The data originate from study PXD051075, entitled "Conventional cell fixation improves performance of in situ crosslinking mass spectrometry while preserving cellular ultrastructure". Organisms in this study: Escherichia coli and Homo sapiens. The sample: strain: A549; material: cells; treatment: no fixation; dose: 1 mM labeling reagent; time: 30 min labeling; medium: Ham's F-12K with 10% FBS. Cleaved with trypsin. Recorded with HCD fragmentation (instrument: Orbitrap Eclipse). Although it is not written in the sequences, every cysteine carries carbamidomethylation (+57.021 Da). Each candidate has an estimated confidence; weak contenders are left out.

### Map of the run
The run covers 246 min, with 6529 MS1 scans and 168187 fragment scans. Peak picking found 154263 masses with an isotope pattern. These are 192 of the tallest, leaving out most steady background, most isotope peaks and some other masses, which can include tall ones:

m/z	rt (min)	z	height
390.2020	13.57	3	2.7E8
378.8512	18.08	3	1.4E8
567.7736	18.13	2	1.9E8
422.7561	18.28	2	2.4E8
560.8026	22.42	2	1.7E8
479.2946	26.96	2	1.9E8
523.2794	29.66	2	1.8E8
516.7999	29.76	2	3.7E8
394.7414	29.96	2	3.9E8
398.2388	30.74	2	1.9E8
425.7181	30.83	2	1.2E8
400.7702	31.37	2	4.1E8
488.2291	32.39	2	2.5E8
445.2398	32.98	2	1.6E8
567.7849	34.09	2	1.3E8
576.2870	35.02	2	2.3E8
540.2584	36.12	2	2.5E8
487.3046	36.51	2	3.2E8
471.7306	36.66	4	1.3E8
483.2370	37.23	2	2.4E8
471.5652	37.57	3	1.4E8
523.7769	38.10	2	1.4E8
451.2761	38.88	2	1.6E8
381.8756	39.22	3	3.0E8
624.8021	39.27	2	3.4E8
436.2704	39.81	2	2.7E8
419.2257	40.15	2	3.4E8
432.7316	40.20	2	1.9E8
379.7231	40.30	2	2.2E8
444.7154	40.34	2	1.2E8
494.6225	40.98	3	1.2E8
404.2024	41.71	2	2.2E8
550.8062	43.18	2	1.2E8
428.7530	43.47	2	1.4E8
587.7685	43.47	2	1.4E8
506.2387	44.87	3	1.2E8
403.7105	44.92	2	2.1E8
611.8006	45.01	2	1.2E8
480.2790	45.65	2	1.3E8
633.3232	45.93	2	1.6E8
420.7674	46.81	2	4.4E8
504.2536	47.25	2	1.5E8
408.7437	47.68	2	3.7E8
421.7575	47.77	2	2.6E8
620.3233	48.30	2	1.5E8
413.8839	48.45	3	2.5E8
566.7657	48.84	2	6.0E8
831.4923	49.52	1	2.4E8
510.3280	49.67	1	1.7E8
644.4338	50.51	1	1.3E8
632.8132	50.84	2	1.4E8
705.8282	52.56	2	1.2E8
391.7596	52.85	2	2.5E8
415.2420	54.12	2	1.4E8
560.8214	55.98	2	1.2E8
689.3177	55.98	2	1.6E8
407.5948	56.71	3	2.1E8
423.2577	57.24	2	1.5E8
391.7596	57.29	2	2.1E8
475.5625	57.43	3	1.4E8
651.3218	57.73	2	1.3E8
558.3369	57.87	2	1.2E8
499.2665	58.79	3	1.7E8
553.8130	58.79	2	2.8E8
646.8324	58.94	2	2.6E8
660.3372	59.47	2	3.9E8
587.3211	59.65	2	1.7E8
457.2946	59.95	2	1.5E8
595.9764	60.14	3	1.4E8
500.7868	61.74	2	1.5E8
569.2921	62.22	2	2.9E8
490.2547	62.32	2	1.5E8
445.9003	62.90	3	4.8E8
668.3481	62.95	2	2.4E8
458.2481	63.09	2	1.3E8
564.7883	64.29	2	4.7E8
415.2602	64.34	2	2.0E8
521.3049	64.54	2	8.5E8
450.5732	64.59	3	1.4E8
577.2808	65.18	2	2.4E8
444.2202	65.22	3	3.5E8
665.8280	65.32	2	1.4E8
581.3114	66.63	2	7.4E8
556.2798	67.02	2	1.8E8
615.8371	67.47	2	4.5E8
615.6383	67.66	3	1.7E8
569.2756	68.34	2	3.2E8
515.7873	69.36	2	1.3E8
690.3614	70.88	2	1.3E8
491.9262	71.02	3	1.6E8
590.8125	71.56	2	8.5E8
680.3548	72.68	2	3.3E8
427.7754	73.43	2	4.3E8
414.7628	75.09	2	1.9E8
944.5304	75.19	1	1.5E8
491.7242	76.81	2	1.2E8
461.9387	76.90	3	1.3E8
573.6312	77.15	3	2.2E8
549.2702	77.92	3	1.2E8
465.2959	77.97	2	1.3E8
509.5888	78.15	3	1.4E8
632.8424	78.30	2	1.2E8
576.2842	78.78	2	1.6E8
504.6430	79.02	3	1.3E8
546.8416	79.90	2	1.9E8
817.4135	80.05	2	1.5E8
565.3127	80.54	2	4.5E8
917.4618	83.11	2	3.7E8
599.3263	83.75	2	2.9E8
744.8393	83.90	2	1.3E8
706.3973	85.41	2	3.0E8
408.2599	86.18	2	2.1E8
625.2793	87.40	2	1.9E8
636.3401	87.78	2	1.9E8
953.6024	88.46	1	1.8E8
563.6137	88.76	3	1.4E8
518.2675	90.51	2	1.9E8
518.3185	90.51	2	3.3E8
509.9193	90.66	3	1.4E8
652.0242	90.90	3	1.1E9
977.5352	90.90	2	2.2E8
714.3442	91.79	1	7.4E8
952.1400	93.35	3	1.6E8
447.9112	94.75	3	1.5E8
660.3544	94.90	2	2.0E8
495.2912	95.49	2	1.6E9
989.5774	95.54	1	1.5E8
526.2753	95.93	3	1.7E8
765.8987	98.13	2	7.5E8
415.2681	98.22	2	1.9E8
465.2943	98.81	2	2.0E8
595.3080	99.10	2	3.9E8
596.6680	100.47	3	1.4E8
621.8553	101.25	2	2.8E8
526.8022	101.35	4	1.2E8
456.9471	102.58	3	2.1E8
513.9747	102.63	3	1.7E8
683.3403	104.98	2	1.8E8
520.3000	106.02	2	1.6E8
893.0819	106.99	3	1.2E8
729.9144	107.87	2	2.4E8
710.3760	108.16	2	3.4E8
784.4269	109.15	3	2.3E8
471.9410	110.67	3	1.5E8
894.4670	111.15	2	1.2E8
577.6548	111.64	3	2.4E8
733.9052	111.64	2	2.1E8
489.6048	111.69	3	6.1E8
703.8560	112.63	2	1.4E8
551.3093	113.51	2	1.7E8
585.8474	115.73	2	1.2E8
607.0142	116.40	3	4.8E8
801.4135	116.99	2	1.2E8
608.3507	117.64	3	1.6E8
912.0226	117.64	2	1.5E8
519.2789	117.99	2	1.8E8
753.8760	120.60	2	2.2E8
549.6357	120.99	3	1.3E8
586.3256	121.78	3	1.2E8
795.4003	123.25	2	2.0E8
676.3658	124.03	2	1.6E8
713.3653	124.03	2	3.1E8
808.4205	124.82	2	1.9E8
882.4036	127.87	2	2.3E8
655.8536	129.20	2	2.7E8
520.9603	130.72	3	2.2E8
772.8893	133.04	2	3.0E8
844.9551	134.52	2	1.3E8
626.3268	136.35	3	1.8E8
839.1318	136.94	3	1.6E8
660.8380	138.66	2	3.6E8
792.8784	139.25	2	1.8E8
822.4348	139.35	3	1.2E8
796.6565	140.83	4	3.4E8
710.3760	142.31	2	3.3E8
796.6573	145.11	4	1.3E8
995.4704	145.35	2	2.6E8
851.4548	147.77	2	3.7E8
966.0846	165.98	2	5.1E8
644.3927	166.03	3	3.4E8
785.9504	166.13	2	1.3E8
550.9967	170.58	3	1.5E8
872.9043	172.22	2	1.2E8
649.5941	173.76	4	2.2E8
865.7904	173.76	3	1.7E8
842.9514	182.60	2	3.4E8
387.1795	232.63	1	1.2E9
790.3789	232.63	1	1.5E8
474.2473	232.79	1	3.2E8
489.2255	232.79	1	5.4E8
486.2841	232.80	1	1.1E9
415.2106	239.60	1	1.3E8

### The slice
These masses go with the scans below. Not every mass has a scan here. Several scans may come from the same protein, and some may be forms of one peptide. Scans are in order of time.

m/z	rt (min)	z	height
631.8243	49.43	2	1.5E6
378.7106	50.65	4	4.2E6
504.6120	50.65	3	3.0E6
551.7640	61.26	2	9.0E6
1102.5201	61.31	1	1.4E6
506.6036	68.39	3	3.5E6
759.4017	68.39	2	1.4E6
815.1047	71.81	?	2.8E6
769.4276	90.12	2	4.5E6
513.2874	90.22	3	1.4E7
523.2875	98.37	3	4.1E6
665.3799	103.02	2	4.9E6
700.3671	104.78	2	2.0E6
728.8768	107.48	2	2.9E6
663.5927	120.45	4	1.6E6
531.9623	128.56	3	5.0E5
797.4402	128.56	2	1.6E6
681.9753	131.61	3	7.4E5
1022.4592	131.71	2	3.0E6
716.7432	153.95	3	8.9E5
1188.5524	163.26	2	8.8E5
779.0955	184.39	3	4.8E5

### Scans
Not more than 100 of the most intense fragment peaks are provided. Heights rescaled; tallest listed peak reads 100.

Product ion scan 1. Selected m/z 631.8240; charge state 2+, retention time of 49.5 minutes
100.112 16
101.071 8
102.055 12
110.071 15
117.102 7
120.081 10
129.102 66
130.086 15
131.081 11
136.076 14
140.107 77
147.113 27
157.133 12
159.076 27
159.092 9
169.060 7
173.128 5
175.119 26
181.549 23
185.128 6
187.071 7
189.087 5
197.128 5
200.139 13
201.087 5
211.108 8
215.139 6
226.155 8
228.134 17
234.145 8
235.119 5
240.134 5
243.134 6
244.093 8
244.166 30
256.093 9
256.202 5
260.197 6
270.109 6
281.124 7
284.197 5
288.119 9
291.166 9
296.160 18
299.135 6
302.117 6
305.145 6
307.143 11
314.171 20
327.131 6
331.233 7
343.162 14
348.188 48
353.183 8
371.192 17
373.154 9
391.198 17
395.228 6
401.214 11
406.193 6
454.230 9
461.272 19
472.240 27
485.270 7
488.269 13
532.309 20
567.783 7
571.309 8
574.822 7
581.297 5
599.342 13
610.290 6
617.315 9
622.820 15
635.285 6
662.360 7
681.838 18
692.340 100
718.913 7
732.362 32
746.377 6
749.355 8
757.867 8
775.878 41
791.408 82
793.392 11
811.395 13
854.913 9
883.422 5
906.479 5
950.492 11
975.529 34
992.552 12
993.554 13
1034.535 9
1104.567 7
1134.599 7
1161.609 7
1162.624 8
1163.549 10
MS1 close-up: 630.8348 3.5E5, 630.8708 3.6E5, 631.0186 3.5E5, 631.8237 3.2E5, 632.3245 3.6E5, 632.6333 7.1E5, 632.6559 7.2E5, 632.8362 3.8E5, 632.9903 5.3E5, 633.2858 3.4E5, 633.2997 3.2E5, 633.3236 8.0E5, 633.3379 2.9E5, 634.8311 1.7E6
Matched peaks:
147.11,y1 +K
234.15,y2 +S
291.17,y3 +G
348.19,y4 +G
461.27,y5 +L
532.31,y6 +A
692.34,y7 +C
791.41,y8 +V
975.53,y9 +K[+56.0262]
488.27,y9²⁺
1104.57,y10 +E
581.30,y11²⁺ +G
159.08,b2 +TG
288.12,b3 +E
472.24,b4 +K[+56.0262]
571.31,b5 +V
129.10,y1-H2O
130.09,y1-NH3
270.11,b3-H2O
454.23,b4-H2O
131.08,a2
622.82,precursor-H2O²⁺
228.13,int. LGG
353.18,int. GEK[+56.0262]-H2O
371.19,int. GEK[+56.0262]
102.06,imm(E)
Top candidate: TGEK[+56.0262]VCALGGSK - 0.90

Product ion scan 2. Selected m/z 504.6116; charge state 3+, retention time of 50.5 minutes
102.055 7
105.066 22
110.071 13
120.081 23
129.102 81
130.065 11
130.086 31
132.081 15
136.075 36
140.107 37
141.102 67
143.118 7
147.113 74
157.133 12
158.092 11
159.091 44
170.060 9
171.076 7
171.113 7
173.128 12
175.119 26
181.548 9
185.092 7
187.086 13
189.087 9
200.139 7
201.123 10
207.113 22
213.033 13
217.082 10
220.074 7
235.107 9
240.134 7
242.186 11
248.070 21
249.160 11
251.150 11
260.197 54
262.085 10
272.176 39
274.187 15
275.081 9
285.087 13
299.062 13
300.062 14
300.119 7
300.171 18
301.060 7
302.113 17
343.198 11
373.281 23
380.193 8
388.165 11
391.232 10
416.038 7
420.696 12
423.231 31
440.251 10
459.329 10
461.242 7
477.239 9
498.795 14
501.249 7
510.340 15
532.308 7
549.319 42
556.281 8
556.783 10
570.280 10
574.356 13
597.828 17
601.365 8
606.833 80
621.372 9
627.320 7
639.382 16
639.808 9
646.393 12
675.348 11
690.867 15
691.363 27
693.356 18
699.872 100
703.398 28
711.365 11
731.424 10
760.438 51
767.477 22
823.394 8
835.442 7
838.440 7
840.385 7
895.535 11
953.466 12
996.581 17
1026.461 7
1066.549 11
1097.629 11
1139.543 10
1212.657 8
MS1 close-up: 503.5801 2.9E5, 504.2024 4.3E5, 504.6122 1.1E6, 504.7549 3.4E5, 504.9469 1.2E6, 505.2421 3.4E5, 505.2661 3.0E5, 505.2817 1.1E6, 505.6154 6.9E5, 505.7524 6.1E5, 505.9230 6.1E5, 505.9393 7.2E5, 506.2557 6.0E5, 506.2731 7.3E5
Matched peaks:
147.11,y1 +K
260.20,y2 +L
373.28,y3 +L
510.34,y4 +H
639.38,y5 +E
767.48,y6 +K
895.54,y7 +Q
996.58,y8 +T
498.80,y8²⁺
1097.63,y9 +T
549.32,y9²⁺
1212.66,y10 +D
606.83,y10²⁺
699.87,y11²⁺ +W
300.17,b2 +IW
1139.54,b9
570.28,b9²⁺
129.10,y1-H2O
130.09,y1-NH3
242.19,y2-H2O
621.37,y5-H2O
597.83,y10-H2O²⁺
690.87,y11-H2O²⁺
691.36,y11-NH3²⁺
272.18,a2
189.09,int. DT-CO
217.08,int. DT
251.15,int. HL
302.11,int. WD
380.19,int. EHL
102.06,imm(E)
110.07,imm(H)
159.09,imm(W)
Top candidate: IWDTTQKEHLLK - 0.99

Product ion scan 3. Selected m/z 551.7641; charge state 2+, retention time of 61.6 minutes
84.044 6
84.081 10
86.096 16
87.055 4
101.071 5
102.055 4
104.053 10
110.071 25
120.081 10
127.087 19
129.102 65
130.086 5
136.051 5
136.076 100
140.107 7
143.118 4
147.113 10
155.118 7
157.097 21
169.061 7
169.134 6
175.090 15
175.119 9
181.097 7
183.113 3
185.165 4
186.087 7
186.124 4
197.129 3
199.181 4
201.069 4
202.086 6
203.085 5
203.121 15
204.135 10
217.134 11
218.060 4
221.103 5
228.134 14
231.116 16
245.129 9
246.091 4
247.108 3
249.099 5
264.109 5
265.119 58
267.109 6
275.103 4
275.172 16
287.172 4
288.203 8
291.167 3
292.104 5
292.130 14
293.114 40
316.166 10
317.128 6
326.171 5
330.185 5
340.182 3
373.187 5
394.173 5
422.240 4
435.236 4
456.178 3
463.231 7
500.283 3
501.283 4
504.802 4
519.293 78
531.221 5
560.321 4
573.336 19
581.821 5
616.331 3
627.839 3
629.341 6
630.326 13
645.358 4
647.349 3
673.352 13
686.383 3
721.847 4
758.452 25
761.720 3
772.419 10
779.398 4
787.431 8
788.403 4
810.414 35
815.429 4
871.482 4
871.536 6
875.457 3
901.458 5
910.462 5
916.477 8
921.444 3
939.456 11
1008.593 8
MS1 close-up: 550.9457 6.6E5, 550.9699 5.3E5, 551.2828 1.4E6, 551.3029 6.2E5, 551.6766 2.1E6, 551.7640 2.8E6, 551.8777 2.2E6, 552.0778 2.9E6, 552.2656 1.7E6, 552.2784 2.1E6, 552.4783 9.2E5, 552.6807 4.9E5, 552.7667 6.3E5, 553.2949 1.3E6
Matched peaks:
147.11,y1 +K
204.14,y2 +G
275.17,y3 +A
422.24,y4 +F
519.29,y5 +P
647.35,y6 +Q
810.41,y7 +Y
939.46,y8 +E
293.11,b2 +YE
456.18,b3 +Y
129.10,y1-H2O
130.09,y1-NH3
186.12,y2-H2O
630.33,y6-NH3
921.44,y8-H2O
275.10,b2-H2O
265.12,a2
316.17,int. PFA
373.19,int. QPF
84.04,imm(E-H2O)
84.08,imm(K-NH3)
101.07,imm(Q)
102.06,imm(E)
120.08,imm(F)
136.08,imm(Y)
Top candidate: YEYQPFAGK - 0.99
Looks chimeric with: VMVVGPTDVGK, charge 2, m/z 551.30; its peaks: b2 231.12, b3 330.19, y6 616.33, y7 673.35, y8 772.42

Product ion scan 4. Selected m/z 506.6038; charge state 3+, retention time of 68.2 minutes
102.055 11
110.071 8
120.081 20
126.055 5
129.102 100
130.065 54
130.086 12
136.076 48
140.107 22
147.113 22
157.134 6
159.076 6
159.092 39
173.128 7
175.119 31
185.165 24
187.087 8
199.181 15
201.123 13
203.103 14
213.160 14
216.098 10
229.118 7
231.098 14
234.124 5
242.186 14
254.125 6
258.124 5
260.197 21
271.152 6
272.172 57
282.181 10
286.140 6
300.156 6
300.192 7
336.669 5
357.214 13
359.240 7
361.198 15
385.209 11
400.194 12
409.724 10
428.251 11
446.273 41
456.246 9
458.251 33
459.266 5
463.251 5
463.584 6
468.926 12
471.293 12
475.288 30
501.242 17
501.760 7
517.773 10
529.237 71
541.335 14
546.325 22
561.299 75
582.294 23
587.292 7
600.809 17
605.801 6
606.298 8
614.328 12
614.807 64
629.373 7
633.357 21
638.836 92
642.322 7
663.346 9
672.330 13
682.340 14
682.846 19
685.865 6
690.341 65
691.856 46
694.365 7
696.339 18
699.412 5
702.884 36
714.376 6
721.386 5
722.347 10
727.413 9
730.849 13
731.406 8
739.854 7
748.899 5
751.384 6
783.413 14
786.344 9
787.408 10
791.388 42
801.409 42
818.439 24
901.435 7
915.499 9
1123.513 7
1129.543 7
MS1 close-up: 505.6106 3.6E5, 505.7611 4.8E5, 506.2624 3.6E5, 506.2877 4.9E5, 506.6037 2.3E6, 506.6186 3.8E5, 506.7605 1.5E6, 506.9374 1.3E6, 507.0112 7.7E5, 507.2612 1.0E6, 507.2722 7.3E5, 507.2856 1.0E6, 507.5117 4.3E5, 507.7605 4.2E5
Matched peaks:
175.12,y1 +R
359.24,y2 +K[+56.0262]
446.27,y3 +S
561.30,y4 +D
690.34,y5 +E
791.39,y6 +T
242.19,b2 +IK
357.21,b3 +D
541.34,b5 +IA
727.41,b6 +W
672.33,y5-H2O
336.67,y5-H2O²⁺
663.35,b11-H2O²⁺
300.16,int. DIA
428.25,int. KDIA
102.06,imm(E)
159.09,imm(W)
Top candidate: IKDIAWTEDSK[+56.0262]R - 0.90

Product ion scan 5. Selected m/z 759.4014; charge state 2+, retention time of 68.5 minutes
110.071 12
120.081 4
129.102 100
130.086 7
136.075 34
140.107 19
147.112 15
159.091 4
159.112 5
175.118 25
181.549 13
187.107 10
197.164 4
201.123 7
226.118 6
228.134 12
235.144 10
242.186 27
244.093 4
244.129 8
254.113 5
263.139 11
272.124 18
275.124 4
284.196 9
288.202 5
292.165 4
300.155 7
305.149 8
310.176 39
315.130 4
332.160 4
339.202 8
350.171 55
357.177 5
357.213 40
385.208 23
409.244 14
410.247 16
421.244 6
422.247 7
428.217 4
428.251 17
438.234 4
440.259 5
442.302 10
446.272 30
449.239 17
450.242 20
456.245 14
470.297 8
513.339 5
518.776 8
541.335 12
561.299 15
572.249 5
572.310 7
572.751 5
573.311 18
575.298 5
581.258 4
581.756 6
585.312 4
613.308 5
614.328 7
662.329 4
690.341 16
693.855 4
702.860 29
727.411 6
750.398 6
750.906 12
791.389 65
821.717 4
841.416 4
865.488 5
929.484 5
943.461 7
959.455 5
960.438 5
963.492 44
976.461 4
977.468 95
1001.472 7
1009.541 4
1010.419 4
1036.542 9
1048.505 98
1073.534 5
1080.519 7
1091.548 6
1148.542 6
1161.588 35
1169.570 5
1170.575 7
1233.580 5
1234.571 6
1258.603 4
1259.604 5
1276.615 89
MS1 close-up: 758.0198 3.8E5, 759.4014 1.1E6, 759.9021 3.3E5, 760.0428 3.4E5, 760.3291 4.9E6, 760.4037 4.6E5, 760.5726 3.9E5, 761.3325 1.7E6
The same neutral mass as scan 4, at another charge and at about the same time. Shared peaks include scan 4's b3, b5, b6, y1, y3, y4, y5 and y6.
Matched peaks:
175.12,y1 +R
446.27,y3 +SK[+56.0262]
561.30,y4 +D
690.34,y5 +E
791.39,y6 +T
977.47,y7 +W
1048.51,y8 +A
1161.59,y9 +I
1276.62,y10 +D
702.86,y11²⁺ +K
242.19,b2 +IK
357.21,b3 +D
470.30,b4 +I
541.34,b5 +A
727.41,b6 +W
959.46,y7-H2O
960.44,y7-NH3
1258.60,y10-H2O
693.86,y11-H2O²⁺
339.20,b3-H2O
442.30,a4
513.34,a5
750.40,precursor-H2O²⁺
244.13,int. KD
300.16,int. DIA
428.25,int. KDIA
159.09,imm(W)
1259.60,y10-H2O iso1
Top candidate: IKDIAWTEDSK[+56.0262]R - 0.90

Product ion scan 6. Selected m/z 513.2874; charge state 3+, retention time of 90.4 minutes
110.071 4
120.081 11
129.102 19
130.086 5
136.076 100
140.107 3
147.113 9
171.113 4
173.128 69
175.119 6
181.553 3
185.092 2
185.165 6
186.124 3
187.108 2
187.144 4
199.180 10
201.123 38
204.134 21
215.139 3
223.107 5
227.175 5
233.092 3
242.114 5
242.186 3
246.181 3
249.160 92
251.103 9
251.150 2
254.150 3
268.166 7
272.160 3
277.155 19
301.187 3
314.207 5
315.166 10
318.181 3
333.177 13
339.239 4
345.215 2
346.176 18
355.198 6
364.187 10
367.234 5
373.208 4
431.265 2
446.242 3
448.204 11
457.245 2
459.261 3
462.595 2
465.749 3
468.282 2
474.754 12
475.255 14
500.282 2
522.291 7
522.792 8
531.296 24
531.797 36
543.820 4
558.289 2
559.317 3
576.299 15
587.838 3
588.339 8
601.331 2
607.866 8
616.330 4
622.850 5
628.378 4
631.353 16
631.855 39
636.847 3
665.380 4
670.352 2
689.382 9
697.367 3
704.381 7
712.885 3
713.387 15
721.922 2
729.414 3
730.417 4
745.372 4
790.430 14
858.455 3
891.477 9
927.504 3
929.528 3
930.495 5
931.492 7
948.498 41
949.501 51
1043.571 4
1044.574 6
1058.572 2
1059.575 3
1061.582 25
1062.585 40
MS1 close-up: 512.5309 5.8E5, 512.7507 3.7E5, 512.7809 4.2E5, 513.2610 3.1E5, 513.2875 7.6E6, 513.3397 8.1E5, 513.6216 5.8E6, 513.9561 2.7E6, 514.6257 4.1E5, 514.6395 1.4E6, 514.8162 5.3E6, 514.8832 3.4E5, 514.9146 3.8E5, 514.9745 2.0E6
Matched peaks:
147.11,y1 +K
204.13,y2 +G
333.18,y3 +E
448.20,y4 +D
576.30,y5 +K
689.38,y6 +L
790.43,y7 +T
891.48,y8 +T
446.24,y8²⁺
948.50,y9 +G
474.75,y9²⁺
1061.58,y10 +L
531.30,y10²⁺
587.84,y11²⁺ +I
631.35,y12²⁺ +S
712.89,y13²⁺ +Y
277.16,b2 +LY
364.19,b3 +S
129.10,y1-H2O
130.09,y1-NH3
186.12,y2-H2O
187.11,y2-NH3
315.17,y3-H2O
558.29,y5-H2O
930.50,y9-H2O
465.75,y9-H2O²⁺
1043.57,y10-H2O
522.29,y10-H2O²⁺
346.18,b3-H2O
459.26,b4-H2O
730.42,b7-H2O
249.16,a2
171.11,int. LG
173.13,int. SI-CO
187.14,int. TL-CO
199.18,int. IL-CO
201.12,int. SI
215.14,int. TL
223.11,int. YS-CO
227.18,int. IL
233.09,int. YS-H2O
242.19,int. LK
251.10,int. YS
254.15,int. LGT-H2O
272.16,int. LGT
314.21,int. SIL
373.21,int. LGTT
136.08,imm(Y)
475.26,y9²⁺ iso1
522.79,y10-H2O²⁺ iso1
Top candidate: LYSILGTTLKDEGK - 0.99

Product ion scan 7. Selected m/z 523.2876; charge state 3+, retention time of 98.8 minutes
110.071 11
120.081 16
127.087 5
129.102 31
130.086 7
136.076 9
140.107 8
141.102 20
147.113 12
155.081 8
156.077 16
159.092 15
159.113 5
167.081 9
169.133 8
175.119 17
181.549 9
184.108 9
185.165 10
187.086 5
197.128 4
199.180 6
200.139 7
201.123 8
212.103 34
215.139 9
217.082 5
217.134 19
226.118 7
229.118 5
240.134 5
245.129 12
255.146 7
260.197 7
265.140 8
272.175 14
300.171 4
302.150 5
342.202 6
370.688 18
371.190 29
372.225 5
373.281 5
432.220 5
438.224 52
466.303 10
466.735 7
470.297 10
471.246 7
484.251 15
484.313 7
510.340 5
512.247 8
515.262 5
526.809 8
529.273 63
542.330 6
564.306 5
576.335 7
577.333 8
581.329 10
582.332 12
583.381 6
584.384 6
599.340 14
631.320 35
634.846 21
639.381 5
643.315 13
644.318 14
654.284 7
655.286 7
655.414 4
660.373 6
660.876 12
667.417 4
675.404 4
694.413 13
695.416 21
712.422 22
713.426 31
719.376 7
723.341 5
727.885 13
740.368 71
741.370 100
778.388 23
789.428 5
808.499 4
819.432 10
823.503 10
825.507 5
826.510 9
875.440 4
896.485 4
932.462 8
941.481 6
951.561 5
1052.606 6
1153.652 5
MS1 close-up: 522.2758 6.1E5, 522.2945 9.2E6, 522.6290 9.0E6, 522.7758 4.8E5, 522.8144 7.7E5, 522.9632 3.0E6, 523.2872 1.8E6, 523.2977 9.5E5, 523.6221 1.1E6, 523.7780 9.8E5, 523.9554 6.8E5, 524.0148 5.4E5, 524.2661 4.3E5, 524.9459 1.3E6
Matched peaks:
147.11,y1 +K
260.20,y2 +L
373.28,y3 +L
510.34,y4 +H
639.38,y5 +E
823.50,y6 +K[+56.0262]
951.56,y7 +Q
1052.61,y8 +T
526.81,y8²⁺
1153.65,y9 +T
577.33,y9²⁺
634.85,y10²⁺ +D
727.89,y11²⁺ +W
300.17,b2 +IW
129.10,y1-H2O
130.09,y1-NH3
719.38,y11-NH3²⁺
272.18,a2
110.07,imm(H)
159.09,imm(W)
Top candidate: IWDTTQK[+56.0262]EHLLK - 0.40

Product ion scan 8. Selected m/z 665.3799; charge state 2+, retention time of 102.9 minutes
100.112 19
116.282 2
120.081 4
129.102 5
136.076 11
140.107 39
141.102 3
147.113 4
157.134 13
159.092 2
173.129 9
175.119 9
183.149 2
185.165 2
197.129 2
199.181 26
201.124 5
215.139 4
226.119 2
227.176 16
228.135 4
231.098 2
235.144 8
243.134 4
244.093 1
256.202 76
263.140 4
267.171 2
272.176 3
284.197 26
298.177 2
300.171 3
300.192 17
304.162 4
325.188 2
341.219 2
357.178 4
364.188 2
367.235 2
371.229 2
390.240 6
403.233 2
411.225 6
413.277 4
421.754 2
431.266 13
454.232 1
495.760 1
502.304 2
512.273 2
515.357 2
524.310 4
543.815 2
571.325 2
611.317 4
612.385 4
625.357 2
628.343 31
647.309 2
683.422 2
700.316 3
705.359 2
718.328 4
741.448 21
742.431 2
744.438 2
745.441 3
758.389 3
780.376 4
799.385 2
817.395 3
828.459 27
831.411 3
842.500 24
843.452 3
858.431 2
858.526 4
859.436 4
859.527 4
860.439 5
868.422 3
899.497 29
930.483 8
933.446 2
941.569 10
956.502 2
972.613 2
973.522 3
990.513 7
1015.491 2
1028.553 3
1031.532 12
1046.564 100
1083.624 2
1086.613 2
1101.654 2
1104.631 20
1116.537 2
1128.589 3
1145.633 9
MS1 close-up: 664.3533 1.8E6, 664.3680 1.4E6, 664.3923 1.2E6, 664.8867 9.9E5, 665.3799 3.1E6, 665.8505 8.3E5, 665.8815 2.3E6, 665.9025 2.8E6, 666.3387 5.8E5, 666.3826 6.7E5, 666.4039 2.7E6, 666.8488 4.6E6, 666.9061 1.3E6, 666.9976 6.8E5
Matched peaks:
175.12,y1 +R
304.16,y2 +E
403.23,y3 +V
628.34,y5 +PQ
828.46,y7 +SL
899.50,y8 +A
1046.56,y9 +F
1145.63,y10 +V
284.20,b2 +K[+56.0262]V
431.27,b3 +F
502.30,b4 +A
611.32,y5-NH3
1028.55,y9-H2O
267.17,b2-NH3
571.33,b5-H2O
157.13,a1
256.20,a2
173.13,int. SL-CO
201.12,int. SL
226.12,int. PQ
228.14,int. QV
298.18,int. SLP
325.19,int. PQV
357.18,int. QVE
454.23,int. PQVE
120.08,imm(F)
Top candidate: K[+56.0262]VFASLPQVER - 0.90

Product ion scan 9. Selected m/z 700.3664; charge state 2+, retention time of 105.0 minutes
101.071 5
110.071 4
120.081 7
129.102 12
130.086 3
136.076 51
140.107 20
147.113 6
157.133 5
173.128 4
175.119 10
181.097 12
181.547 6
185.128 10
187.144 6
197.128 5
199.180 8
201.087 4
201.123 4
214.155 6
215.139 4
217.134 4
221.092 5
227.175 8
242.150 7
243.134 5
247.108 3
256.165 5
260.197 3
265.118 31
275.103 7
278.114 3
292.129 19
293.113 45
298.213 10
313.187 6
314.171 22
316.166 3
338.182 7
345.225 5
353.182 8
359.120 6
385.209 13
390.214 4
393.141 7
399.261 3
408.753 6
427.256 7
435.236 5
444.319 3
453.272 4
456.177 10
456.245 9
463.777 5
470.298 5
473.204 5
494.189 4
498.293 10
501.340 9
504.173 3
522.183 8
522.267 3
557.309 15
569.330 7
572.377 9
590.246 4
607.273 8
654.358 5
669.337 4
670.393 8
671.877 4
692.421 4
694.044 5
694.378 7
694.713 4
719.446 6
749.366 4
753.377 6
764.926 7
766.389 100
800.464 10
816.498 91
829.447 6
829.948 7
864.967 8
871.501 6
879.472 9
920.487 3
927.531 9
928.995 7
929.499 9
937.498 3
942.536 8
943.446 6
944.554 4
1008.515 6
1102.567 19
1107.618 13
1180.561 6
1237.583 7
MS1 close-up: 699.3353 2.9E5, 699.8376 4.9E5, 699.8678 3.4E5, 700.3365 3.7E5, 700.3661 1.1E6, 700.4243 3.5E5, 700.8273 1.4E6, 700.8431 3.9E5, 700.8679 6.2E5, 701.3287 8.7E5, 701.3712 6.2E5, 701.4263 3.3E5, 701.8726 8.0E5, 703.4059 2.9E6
Against scan 3, the neutral mass is about 297.20 Da heavier. The peaks in common include scan 3's b2, b3 and y1. Shifted by that mass: scan 3's y2 to 501.34 (y4 here), y3 to 572.38 (y5 here), y4 to 719.45 (y6 here), y5 to 816.50 (y7 here), y6 to 944.55 (y8 here).
Matched peaks:
147.11,y1 +K
260.20,y2 +I
444.32,y3 +K[+56.0262]
501.34,y4 +G
572.38,y5 +A
719.45,y6 +F
816.50,y7 +P
408.75,y7²⁺
944.55,y8 +Q
1107.62,y9 +Y
293.11,b2 +YE
456.18,b3 +Y
129.10,y1-H2O
130.09,y1-NH3
927.53,y8-NH3
275.10,b2-H2O
265.12,a2
313.19,int. AGK[+56.0262]
316.17,int. PFA
557.31,int. PFAGK[+56.0262]
670.39,int. PFAGK[+56.0262]I
101.07,imm(Q)
120.08,imm(F)
136.08,imm(Y)
Top candidate: YEYQPFAGK[+56.0262]IK - 0.90

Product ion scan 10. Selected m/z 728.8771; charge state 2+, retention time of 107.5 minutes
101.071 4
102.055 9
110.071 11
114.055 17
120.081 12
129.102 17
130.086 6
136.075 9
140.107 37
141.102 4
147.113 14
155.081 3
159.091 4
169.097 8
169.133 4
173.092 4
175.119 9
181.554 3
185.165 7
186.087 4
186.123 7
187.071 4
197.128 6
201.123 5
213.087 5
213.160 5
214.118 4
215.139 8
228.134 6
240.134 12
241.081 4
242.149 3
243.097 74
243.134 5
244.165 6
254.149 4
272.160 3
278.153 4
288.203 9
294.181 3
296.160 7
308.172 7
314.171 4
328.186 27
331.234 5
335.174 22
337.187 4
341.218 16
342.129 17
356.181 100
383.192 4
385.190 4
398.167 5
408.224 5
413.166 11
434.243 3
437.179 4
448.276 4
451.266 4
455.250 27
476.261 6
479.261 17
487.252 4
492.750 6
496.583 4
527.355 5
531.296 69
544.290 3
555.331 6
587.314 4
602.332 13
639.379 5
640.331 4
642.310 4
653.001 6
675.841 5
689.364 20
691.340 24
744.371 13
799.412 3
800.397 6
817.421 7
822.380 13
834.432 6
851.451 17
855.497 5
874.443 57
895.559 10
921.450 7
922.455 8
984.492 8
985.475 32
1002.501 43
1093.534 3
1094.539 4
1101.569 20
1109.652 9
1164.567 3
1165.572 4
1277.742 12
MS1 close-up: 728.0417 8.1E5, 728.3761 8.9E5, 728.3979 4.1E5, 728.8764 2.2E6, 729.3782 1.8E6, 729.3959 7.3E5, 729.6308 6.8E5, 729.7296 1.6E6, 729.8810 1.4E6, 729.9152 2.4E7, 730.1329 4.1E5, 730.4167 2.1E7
Matched peaks:
147.11,y1 +K
278.15,y2 +M
335.17,y3 +G
434.24,y4 +V
531.30,y5 +P
602.33,y6 +A
689.36,y7 +S
817.42,y8 +Q
874.44,y9 +G
1002.50,y10 +Q
1101.57,y11 +V
114.06,b1 +[+42.0106]-A
243.10,b2 +E
356.18,b3 +L
455.25,b4 +V
640.33,b6 +QG
129.10,y1-H2O
130.09,y1-NH3
799.41,y8-H2O
800.40,y8-NH3
984.49,y10-H2O
985.48,y10-NH3
492.75,y10-H2O²⁺
328.19,a3
141.10,int. AP-CO
169.10,int. AP
169.13,int. PV-CO
185.17,int. LV-CO
186.09,int. QG
197.13,int. PV
213.16,int. LV
215.14,int. EL-CO
228.13,int. VQ
243.13,int. EL
254.15,int. PVG
341.22,int. LVQ
385.19,int. PVGM
101.07,imm(Q)
102.06,imm(E)
Top candidate: [+42.0106]-AELVQGQSAPVGMK - 0.99

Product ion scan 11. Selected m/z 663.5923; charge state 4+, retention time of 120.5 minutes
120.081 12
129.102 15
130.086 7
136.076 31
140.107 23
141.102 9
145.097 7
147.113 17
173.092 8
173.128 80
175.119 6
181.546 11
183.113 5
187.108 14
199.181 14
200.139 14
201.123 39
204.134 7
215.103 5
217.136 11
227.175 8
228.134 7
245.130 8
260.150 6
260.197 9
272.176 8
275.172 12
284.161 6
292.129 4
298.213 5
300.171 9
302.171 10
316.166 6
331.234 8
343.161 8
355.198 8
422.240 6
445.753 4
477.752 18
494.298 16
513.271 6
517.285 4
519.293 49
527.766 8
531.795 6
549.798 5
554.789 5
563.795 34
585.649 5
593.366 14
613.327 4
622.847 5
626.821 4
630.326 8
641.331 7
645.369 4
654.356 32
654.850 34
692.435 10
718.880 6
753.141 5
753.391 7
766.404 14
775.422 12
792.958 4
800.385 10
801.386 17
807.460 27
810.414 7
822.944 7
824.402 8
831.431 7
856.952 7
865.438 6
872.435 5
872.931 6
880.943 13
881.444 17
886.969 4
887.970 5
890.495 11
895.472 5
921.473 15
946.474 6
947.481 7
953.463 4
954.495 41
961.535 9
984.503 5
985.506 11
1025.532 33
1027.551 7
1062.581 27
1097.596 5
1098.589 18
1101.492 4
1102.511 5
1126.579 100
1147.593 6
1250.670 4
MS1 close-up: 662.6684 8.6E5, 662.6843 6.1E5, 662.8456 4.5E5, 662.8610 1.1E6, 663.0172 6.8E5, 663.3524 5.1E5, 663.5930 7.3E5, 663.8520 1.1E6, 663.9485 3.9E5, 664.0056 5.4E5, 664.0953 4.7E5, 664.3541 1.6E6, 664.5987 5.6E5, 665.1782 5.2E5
Against scan 3, the neutral mass is about 1548.83 Da heavier. Shared peaks include scan 3's y1, y2, y3, y4, y5 and y7.
Matched peaks:
147.11,y1 +K
204.13,y2 +G
275.17,y3 +A
422.24,y4 +F
519.29,y5 +P
260.15,y5²⁺
810.41,y7 +YQ
1102.51,y9 +YE
300.17,b2 +IW
626.82,b10²⁺
775.42,b12²⁺ +LK[+56.0262]
517.29,b12³⁺
856.95,b13²⁺ +Y
921.47,b14²⁺ +E
129.10,y1-H2O
130.09,y1-NH3
187.11,y2-NH3
630.33,y6-NH3
881.44,y14-NH3²⁺
272.18,a2
316.17,int. PFA
120.08,imm(F)
136.08,imm(Y)
Top candidate: IWDTTQKEHLLK[+56.0262]YEYQPFAGK - 0.80; or IWDTTQK[+56.0262]EHLLKYEYQPFAGK - 0.05

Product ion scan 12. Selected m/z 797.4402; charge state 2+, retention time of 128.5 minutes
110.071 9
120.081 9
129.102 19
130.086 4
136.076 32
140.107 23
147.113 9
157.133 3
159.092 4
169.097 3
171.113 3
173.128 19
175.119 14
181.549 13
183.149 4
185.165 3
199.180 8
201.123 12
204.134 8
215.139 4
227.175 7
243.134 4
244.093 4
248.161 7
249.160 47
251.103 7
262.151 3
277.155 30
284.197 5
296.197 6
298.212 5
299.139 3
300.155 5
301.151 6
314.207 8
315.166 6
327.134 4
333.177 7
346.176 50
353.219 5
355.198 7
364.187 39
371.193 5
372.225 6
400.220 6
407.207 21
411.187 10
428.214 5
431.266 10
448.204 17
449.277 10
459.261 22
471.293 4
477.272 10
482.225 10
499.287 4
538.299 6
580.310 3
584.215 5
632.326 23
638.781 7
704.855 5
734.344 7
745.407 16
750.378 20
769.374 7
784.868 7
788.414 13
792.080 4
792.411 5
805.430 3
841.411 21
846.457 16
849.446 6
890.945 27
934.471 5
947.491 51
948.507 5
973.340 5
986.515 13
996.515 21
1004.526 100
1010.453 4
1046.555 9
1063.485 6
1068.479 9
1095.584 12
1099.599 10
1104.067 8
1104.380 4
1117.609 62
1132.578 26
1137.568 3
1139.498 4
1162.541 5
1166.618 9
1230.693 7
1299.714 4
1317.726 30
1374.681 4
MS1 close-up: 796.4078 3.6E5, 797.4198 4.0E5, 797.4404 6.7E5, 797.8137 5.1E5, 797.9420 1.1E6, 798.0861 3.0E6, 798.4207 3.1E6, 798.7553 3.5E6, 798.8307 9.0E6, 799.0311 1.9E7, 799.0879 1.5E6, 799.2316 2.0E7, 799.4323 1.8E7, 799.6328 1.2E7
Compared with scan 6, the neutral mass is about 56.03 Da heavier. Recurring here: scan 6's b2, b3, y1, y2, y3 and y4. Shifted by that mass: scan 6's y5 to 632.33, y6 to 745.41, y7 to 846.46, y9 to 1004.53, y10 to 1117.61.
Matched peaks:
147.11,y1 +K
204.13,y2 +G
333.18,y3 +E
448.20,y4 +D
632.33,y5 +K[+56.0262]
745.41,y6 +L
846.46,y7 +T
1004.53,y9 +GT
1117.61,y10 +L
1230.69,y11 +I
1317.73,y12 +S
277.16,b2 +LY
364.19,b3 +S
477.27,b4 +I
129.10,y1-H2O
130.09,y1-NH3
315.17,y3-H2O
986.52,y9-H2O
1099.60,y10-H2O
1299.71,y12-H2O
346.18,b3-H2O
459.26,b4-H2O
249.16,a2
449.28,a4
171.11,int. LG
173.13,int. SI-CO
199.18,int. IL-CO
201.12,int. SI
215.14,int. TL
227.18,int. IL
251.10,int. YS
284.20,int. ILG
296.20,int. SIL-H2O
298.21,int. LK[+56.0262]
300.16,int. K[+56.0262]D
314.21,int. SIL
136.08,imm(Y)
Top candidate: LYSILGTTLK[+56.0262]DEGK - 0.90

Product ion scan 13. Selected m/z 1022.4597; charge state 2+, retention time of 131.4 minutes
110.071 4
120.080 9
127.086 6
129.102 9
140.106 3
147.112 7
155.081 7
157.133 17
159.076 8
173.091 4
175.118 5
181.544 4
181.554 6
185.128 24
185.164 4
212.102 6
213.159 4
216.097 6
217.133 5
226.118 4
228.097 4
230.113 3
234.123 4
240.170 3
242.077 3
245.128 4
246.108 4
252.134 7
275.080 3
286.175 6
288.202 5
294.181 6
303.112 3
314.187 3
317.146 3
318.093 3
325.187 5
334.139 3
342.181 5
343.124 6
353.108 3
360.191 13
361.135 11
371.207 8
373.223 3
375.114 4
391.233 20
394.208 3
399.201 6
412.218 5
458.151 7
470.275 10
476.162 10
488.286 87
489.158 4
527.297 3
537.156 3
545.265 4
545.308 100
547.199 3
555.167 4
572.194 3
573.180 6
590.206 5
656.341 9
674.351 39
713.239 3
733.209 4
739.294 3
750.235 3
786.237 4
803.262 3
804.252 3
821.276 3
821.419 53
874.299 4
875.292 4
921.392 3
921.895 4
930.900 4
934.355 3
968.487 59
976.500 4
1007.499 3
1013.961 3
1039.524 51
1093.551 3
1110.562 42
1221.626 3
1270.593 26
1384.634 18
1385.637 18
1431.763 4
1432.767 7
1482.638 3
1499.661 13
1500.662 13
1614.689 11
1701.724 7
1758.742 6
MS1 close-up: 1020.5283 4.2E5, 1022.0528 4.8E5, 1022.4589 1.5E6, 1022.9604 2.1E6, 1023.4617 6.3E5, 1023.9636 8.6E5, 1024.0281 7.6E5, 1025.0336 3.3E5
Matched peaks:
147.11,y1 +K
294.18,y2 +F
391.23,y3 +P
488.29,y4 +P
545.31,y5 +G
674.35,y6 +E
821.42,y7 +F
968.49,y8 +F
1039.52,y9 +A
1110.56,y10 +A
1270.59,y11 +C
1384.63,y12 +N
1499.66,y13 +D
1614.69,y14 +D
1701.72,y15 +S
1758.74,y16 +G
185.13,b2 +LA
286.18,b3 +T
934.36,b9
129.10,y1-H2O
373.22,y3-H2O
470.28,y4-H2O
656.34,y6-H2O
1482.64,y13-NH3
921.39,y17-H2O²⁺
325.19,b4-H2O
412.22,b5-H2O
157.13,a2
127.09,int. GP-CO
155.08,int. GP
159.08,int. TG
173.09,int. AT
212.10,int. ATG-H2O
217.13,int. PF-CO
228.10,int. TGS-H2O
230.11,int. ATG
245.13,int. PF
246.11,int. TGS
252.13,int. GPP
275.08,int. NC
303.11,int. CAA
317.15,int. ATGS
318.09,int. SDD
334.14,int. FEG
342.18,int. PPF
361.14,int. TGSD
375.11,int. GSDD
399.20,int. GPPF
120.08,imm(F)
921.90,y17-H2O²⁺ iso1
1385.64,y12 iso1
1500.66,y13 iso1
Top candidate: LATGSDDNCAAFFEGPPFK - 0.99

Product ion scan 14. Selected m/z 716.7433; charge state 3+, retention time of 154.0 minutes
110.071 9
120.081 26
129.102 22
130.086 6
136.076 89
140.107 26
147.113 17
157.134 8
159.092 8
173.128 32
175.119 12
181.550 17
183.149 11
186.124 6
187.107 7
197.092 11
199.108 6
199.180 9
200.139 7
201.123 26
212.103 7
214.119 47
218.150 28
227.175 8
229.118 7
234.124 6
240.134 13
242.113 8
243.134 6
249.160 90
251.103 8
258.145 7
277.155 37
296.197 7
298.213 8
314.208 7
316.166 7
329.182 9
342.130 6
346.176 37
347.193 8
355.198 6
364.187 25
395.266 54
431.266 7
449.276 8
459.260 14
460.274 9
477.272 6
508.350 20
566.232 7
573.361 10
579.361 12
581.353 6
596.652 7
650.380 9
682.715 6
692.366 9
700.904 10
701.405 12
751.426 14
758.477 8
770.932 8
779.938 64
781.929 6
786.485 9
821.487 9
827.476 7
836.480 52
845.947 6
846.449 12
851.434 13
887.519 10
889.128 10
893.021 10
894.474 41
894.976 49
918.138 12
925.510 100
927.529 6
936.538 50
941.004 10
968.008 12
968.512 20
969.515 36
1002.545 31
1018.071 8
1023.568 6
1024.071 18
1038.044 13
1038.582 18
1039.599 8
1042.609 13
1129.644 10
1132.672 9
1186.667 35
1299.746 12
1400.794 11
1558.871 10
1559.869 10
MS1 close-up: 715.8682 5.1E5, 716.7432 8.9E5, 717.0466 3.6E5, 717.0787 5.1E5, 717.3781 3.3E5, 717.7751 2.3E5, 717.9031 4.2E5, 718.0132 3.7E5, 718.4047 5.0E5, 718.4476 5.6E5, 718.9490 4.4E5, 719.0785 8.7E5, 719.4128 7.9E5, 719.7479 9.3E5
Against scan 12, this peptide measures about 554.34 Da heavier. Recurring here: scan 12's b2, b3, b4 and y1. Moved by the same mass: scan 12's y2 to 758.48 (y7 here), y3 to 887.52 (y8 here), y4 to 1002.55 (y9 here), y5 to 1186.67 (y10 here), y6 to 1299.75 (y11 here).
Matched peaks:
147.11,y1 +K
218.15,y2 +A
347.19,y3 +E
460.27,y4 +L
573.36,y5 +L
758.48,y7 +GK
887.52,y8 +E
1002.55,y9 +D
1186.67,y10 +K[+56.0262]
1299.75,y11 +L
650.38,y11²⁺
1400.79,y12 +T
700.90,y12²⁺
751.43,y13²⁺ +T
1558.87,y14 +G
779.94,y14²⁺
836.48,y15²⁺ +L
893.02,y16²⁺ +I
936.54,y17²⁺ +S
1018.07,y18²⁺ +Y
277.16,b2 +LY
364.19,b3 +S
477.27,b4 +I
129.10,y1-H2O
130.09,y1-NH3
200.14,y2-H2O
201.12,y2-NH3
329.18,y3-H2O
770.93,y14-H2O²⁺
827.48,y15-H2O²⁺
927.53,y17-H2O²⁺
346.18,b3-H2O
459.26,b4-H2O
1129.64,b10-NH3
249.16,a2
449.28,a4
186.12,int. GK
199.18,int. IL-CO
227.18,int. IL
243.13,int. LE
251.10,int. YS
296.20,int. SIL-H2O
298.21,int. LK[+56.0262]
314.21,int. SIL
136.08,imm(Y)
701.41,y12²⁺ iso1
1559.87,y14 iso1
Top candidate: LYSILGTTLK[+56.0262]DEGKLLEAK - 0.90

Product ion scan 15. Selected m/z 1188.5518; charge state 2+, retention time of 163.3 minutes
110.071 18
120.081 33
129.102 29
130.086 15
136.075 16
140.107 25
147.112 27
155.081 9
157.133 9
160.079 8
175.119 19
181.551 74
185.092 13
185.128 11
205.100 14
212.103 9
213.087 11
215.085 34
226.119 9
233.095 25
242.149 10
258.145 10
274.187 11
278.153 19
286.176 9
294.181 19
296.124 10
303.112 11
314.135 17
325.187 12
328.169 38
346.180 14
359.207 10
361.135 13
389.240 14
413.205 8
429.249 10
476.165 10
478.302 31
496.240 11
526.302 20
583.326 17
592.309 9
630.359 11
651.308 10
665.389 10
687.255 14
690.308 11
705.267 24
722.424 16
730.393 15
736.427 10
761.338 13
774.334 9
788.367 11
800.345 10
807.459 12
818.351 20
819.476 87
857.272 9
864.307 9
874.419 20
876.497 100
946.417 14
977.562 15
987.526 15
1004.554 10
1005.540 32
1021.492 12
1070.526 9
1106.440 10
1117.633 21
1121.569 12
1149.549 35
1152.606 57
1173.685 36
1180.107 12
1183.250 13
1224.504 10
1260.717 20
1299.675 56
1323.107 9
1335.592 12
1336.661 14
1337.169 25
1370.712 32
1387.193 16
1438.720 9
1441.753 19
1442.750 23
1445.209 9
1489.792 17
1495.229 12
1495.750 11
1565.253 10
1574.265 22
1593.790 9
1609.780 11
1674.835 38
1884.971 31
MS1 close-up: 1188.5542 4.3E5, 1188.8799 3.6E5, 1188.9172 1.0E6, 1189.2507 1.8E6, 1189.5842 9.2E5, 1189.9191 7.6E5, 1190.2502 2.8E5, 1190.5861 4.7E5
Matched peaks:
147.11,y1 +K
294.18,y2 +F
478.30,y3 +K[+56.0262]
722.42,y5 +PF
819.48,y6 +P
876.50,y7 +G
1005.54,y8 +E
1152.61,y9 +F
1299.68,y10 +F
1370.71,y11 +A
1441.75,y12 +A
185.13,b2 +LA
286.18,b3 +T
129.10,y1-H2O
130.09,y1-NH3
987.53,y8-H2O
325.19,b4-H2O
157.13,a2
303.11,int. CAA
361.14,int. TGSD
429.25,int. PFK[+56.0262]
526.30,int. PPFK[+56.0262]
120.08,imm(F)
1442.75,y12 iso1
Top candidate: LATGSDDNCAAFFEGPPFK[+56.0262]FK selected as M+1 - 0.85

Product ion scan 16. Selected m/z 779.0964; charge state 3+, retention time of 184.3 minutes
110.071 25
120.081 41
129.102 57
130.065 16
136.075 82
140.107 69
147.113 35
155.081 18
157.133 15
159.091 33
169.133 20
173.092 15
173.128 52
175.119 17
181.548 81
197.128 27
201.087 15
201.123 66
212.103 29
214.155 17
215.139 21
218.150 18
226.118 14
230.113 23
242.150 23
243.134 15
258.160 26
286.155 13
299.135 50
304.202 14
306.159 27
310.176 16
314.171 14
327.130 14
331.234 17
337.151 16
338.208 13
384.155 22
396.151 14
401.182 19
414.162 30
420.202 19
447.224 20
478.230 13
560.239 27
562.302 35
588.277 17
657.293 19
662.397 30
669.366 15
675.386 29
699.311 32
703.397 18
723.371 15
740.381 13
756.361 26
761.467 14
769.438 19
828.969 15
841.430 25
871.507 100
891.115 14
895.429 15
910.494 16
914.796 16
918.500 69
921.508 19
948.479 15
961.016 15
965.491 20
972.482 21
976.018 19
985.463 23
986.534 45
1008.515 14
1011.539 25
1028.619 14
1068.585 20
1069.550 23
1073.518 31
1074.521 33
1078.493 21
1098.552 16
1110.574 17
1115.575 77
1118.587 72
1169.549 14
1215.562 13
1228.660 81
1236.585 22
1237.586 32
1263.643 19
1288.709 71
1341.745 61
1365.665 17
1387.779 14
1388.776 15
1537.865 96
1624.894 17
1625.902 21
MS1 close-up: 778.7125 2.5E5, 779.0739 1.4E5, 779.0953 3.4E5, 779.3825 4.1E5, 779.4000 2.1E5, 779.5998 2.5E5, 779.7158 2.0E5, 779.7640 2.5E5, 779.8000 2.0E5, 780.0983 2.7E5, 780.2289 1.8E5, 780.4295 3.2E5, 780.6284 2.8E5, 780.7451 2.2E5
Matched peaks:
175.12,y1 +R
662.40,y6
761.47,y7 +V
1288.71,y11
1387.78,y12 +V
961.02,y16²⁺
1011.54,y17²⁺ +T
201.12,b2 +TV
173.13,a2
120.08,imm(F)
1388.78,y12 iso1
Top candidate: TVITEEFKVPDK[+56.0262]MVGFIIGR - 0.35

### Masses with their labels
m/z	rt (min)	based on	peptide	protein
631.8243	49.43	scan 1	TGEK[+56.0262]VCALGGSK	WDR1
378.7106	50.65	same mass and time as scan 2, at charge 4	IWDTTQKEHLLK	WDR1
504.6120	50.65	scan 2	IWDTTQKEHLLK	WDR1
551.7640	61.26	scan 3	YEYQPFAGK	WDR1
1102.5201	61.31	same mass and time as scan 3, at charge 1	YEYQPFAGK	WDR1
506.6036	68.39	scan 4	IKDIAWTEDSK[+56.0262]R	WDR1
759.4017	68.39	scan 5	IKDIAWTEDSK[+56.0262]R	WDR1
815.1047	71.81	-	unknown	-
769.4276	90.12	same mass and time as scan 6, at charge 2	LYSILGTTLKDEGK	WDR1
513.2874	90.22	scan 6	LYSILGTTLKDEGK	WDR1
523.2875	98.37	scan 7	IWDTTQK[+56.0262]EHLLK (only a guess)	WDR1, if the peptide is right
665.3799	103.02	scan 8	K[+56.0262]VFASLPQVER	WDR1
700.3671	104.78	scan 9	YEYQPFAGK[+56.0262]IK	WDR1
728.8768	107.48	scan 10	[+42.0106]-AELVQGQSAPVGMK	FUBP3
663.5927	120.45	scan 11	IWDTTQKEHLLK[+56.0262]YEYQPFAGK (site uncertain)	WDR1
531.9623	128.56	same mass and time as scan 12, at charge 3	LYSILGTTLK[+56.0262]DEGK	WDR1
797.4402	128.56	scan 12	LYSILGTTLK[+56.0262]DEGK	WDR1
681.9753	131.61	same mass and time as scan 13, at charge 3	LATGSDDNCAAFFEGPPFK	WDR1
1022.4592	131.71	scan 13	LATGSDDNCAAFFEGPPFK	WDR1
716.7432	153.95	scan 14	LYSILGTTLK[+56.0262]DEGKLLEAK	WDR1
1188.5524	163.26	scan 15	LATGSDDNCAAFFEGPPFK[+56.0262]FK selected as M+1	WDR1
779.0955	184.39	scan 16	TVITEEFKVPDK[+56.0262]MVGFIIGR (only a guess)	FUBP3, if the peptide is right

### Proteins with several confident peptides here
- Scans 1, 2, 3, 4, 5, 6, 8, 9, 11, 12, 13, 14 and 15: 11 peptides of WD repeat-containing protein 1 (WDR1, O75083). These scans cover residues 7-17, 84-116, 162-182, 220-231 and 471-489 of its 606 residues. Scan 7 may belong here too.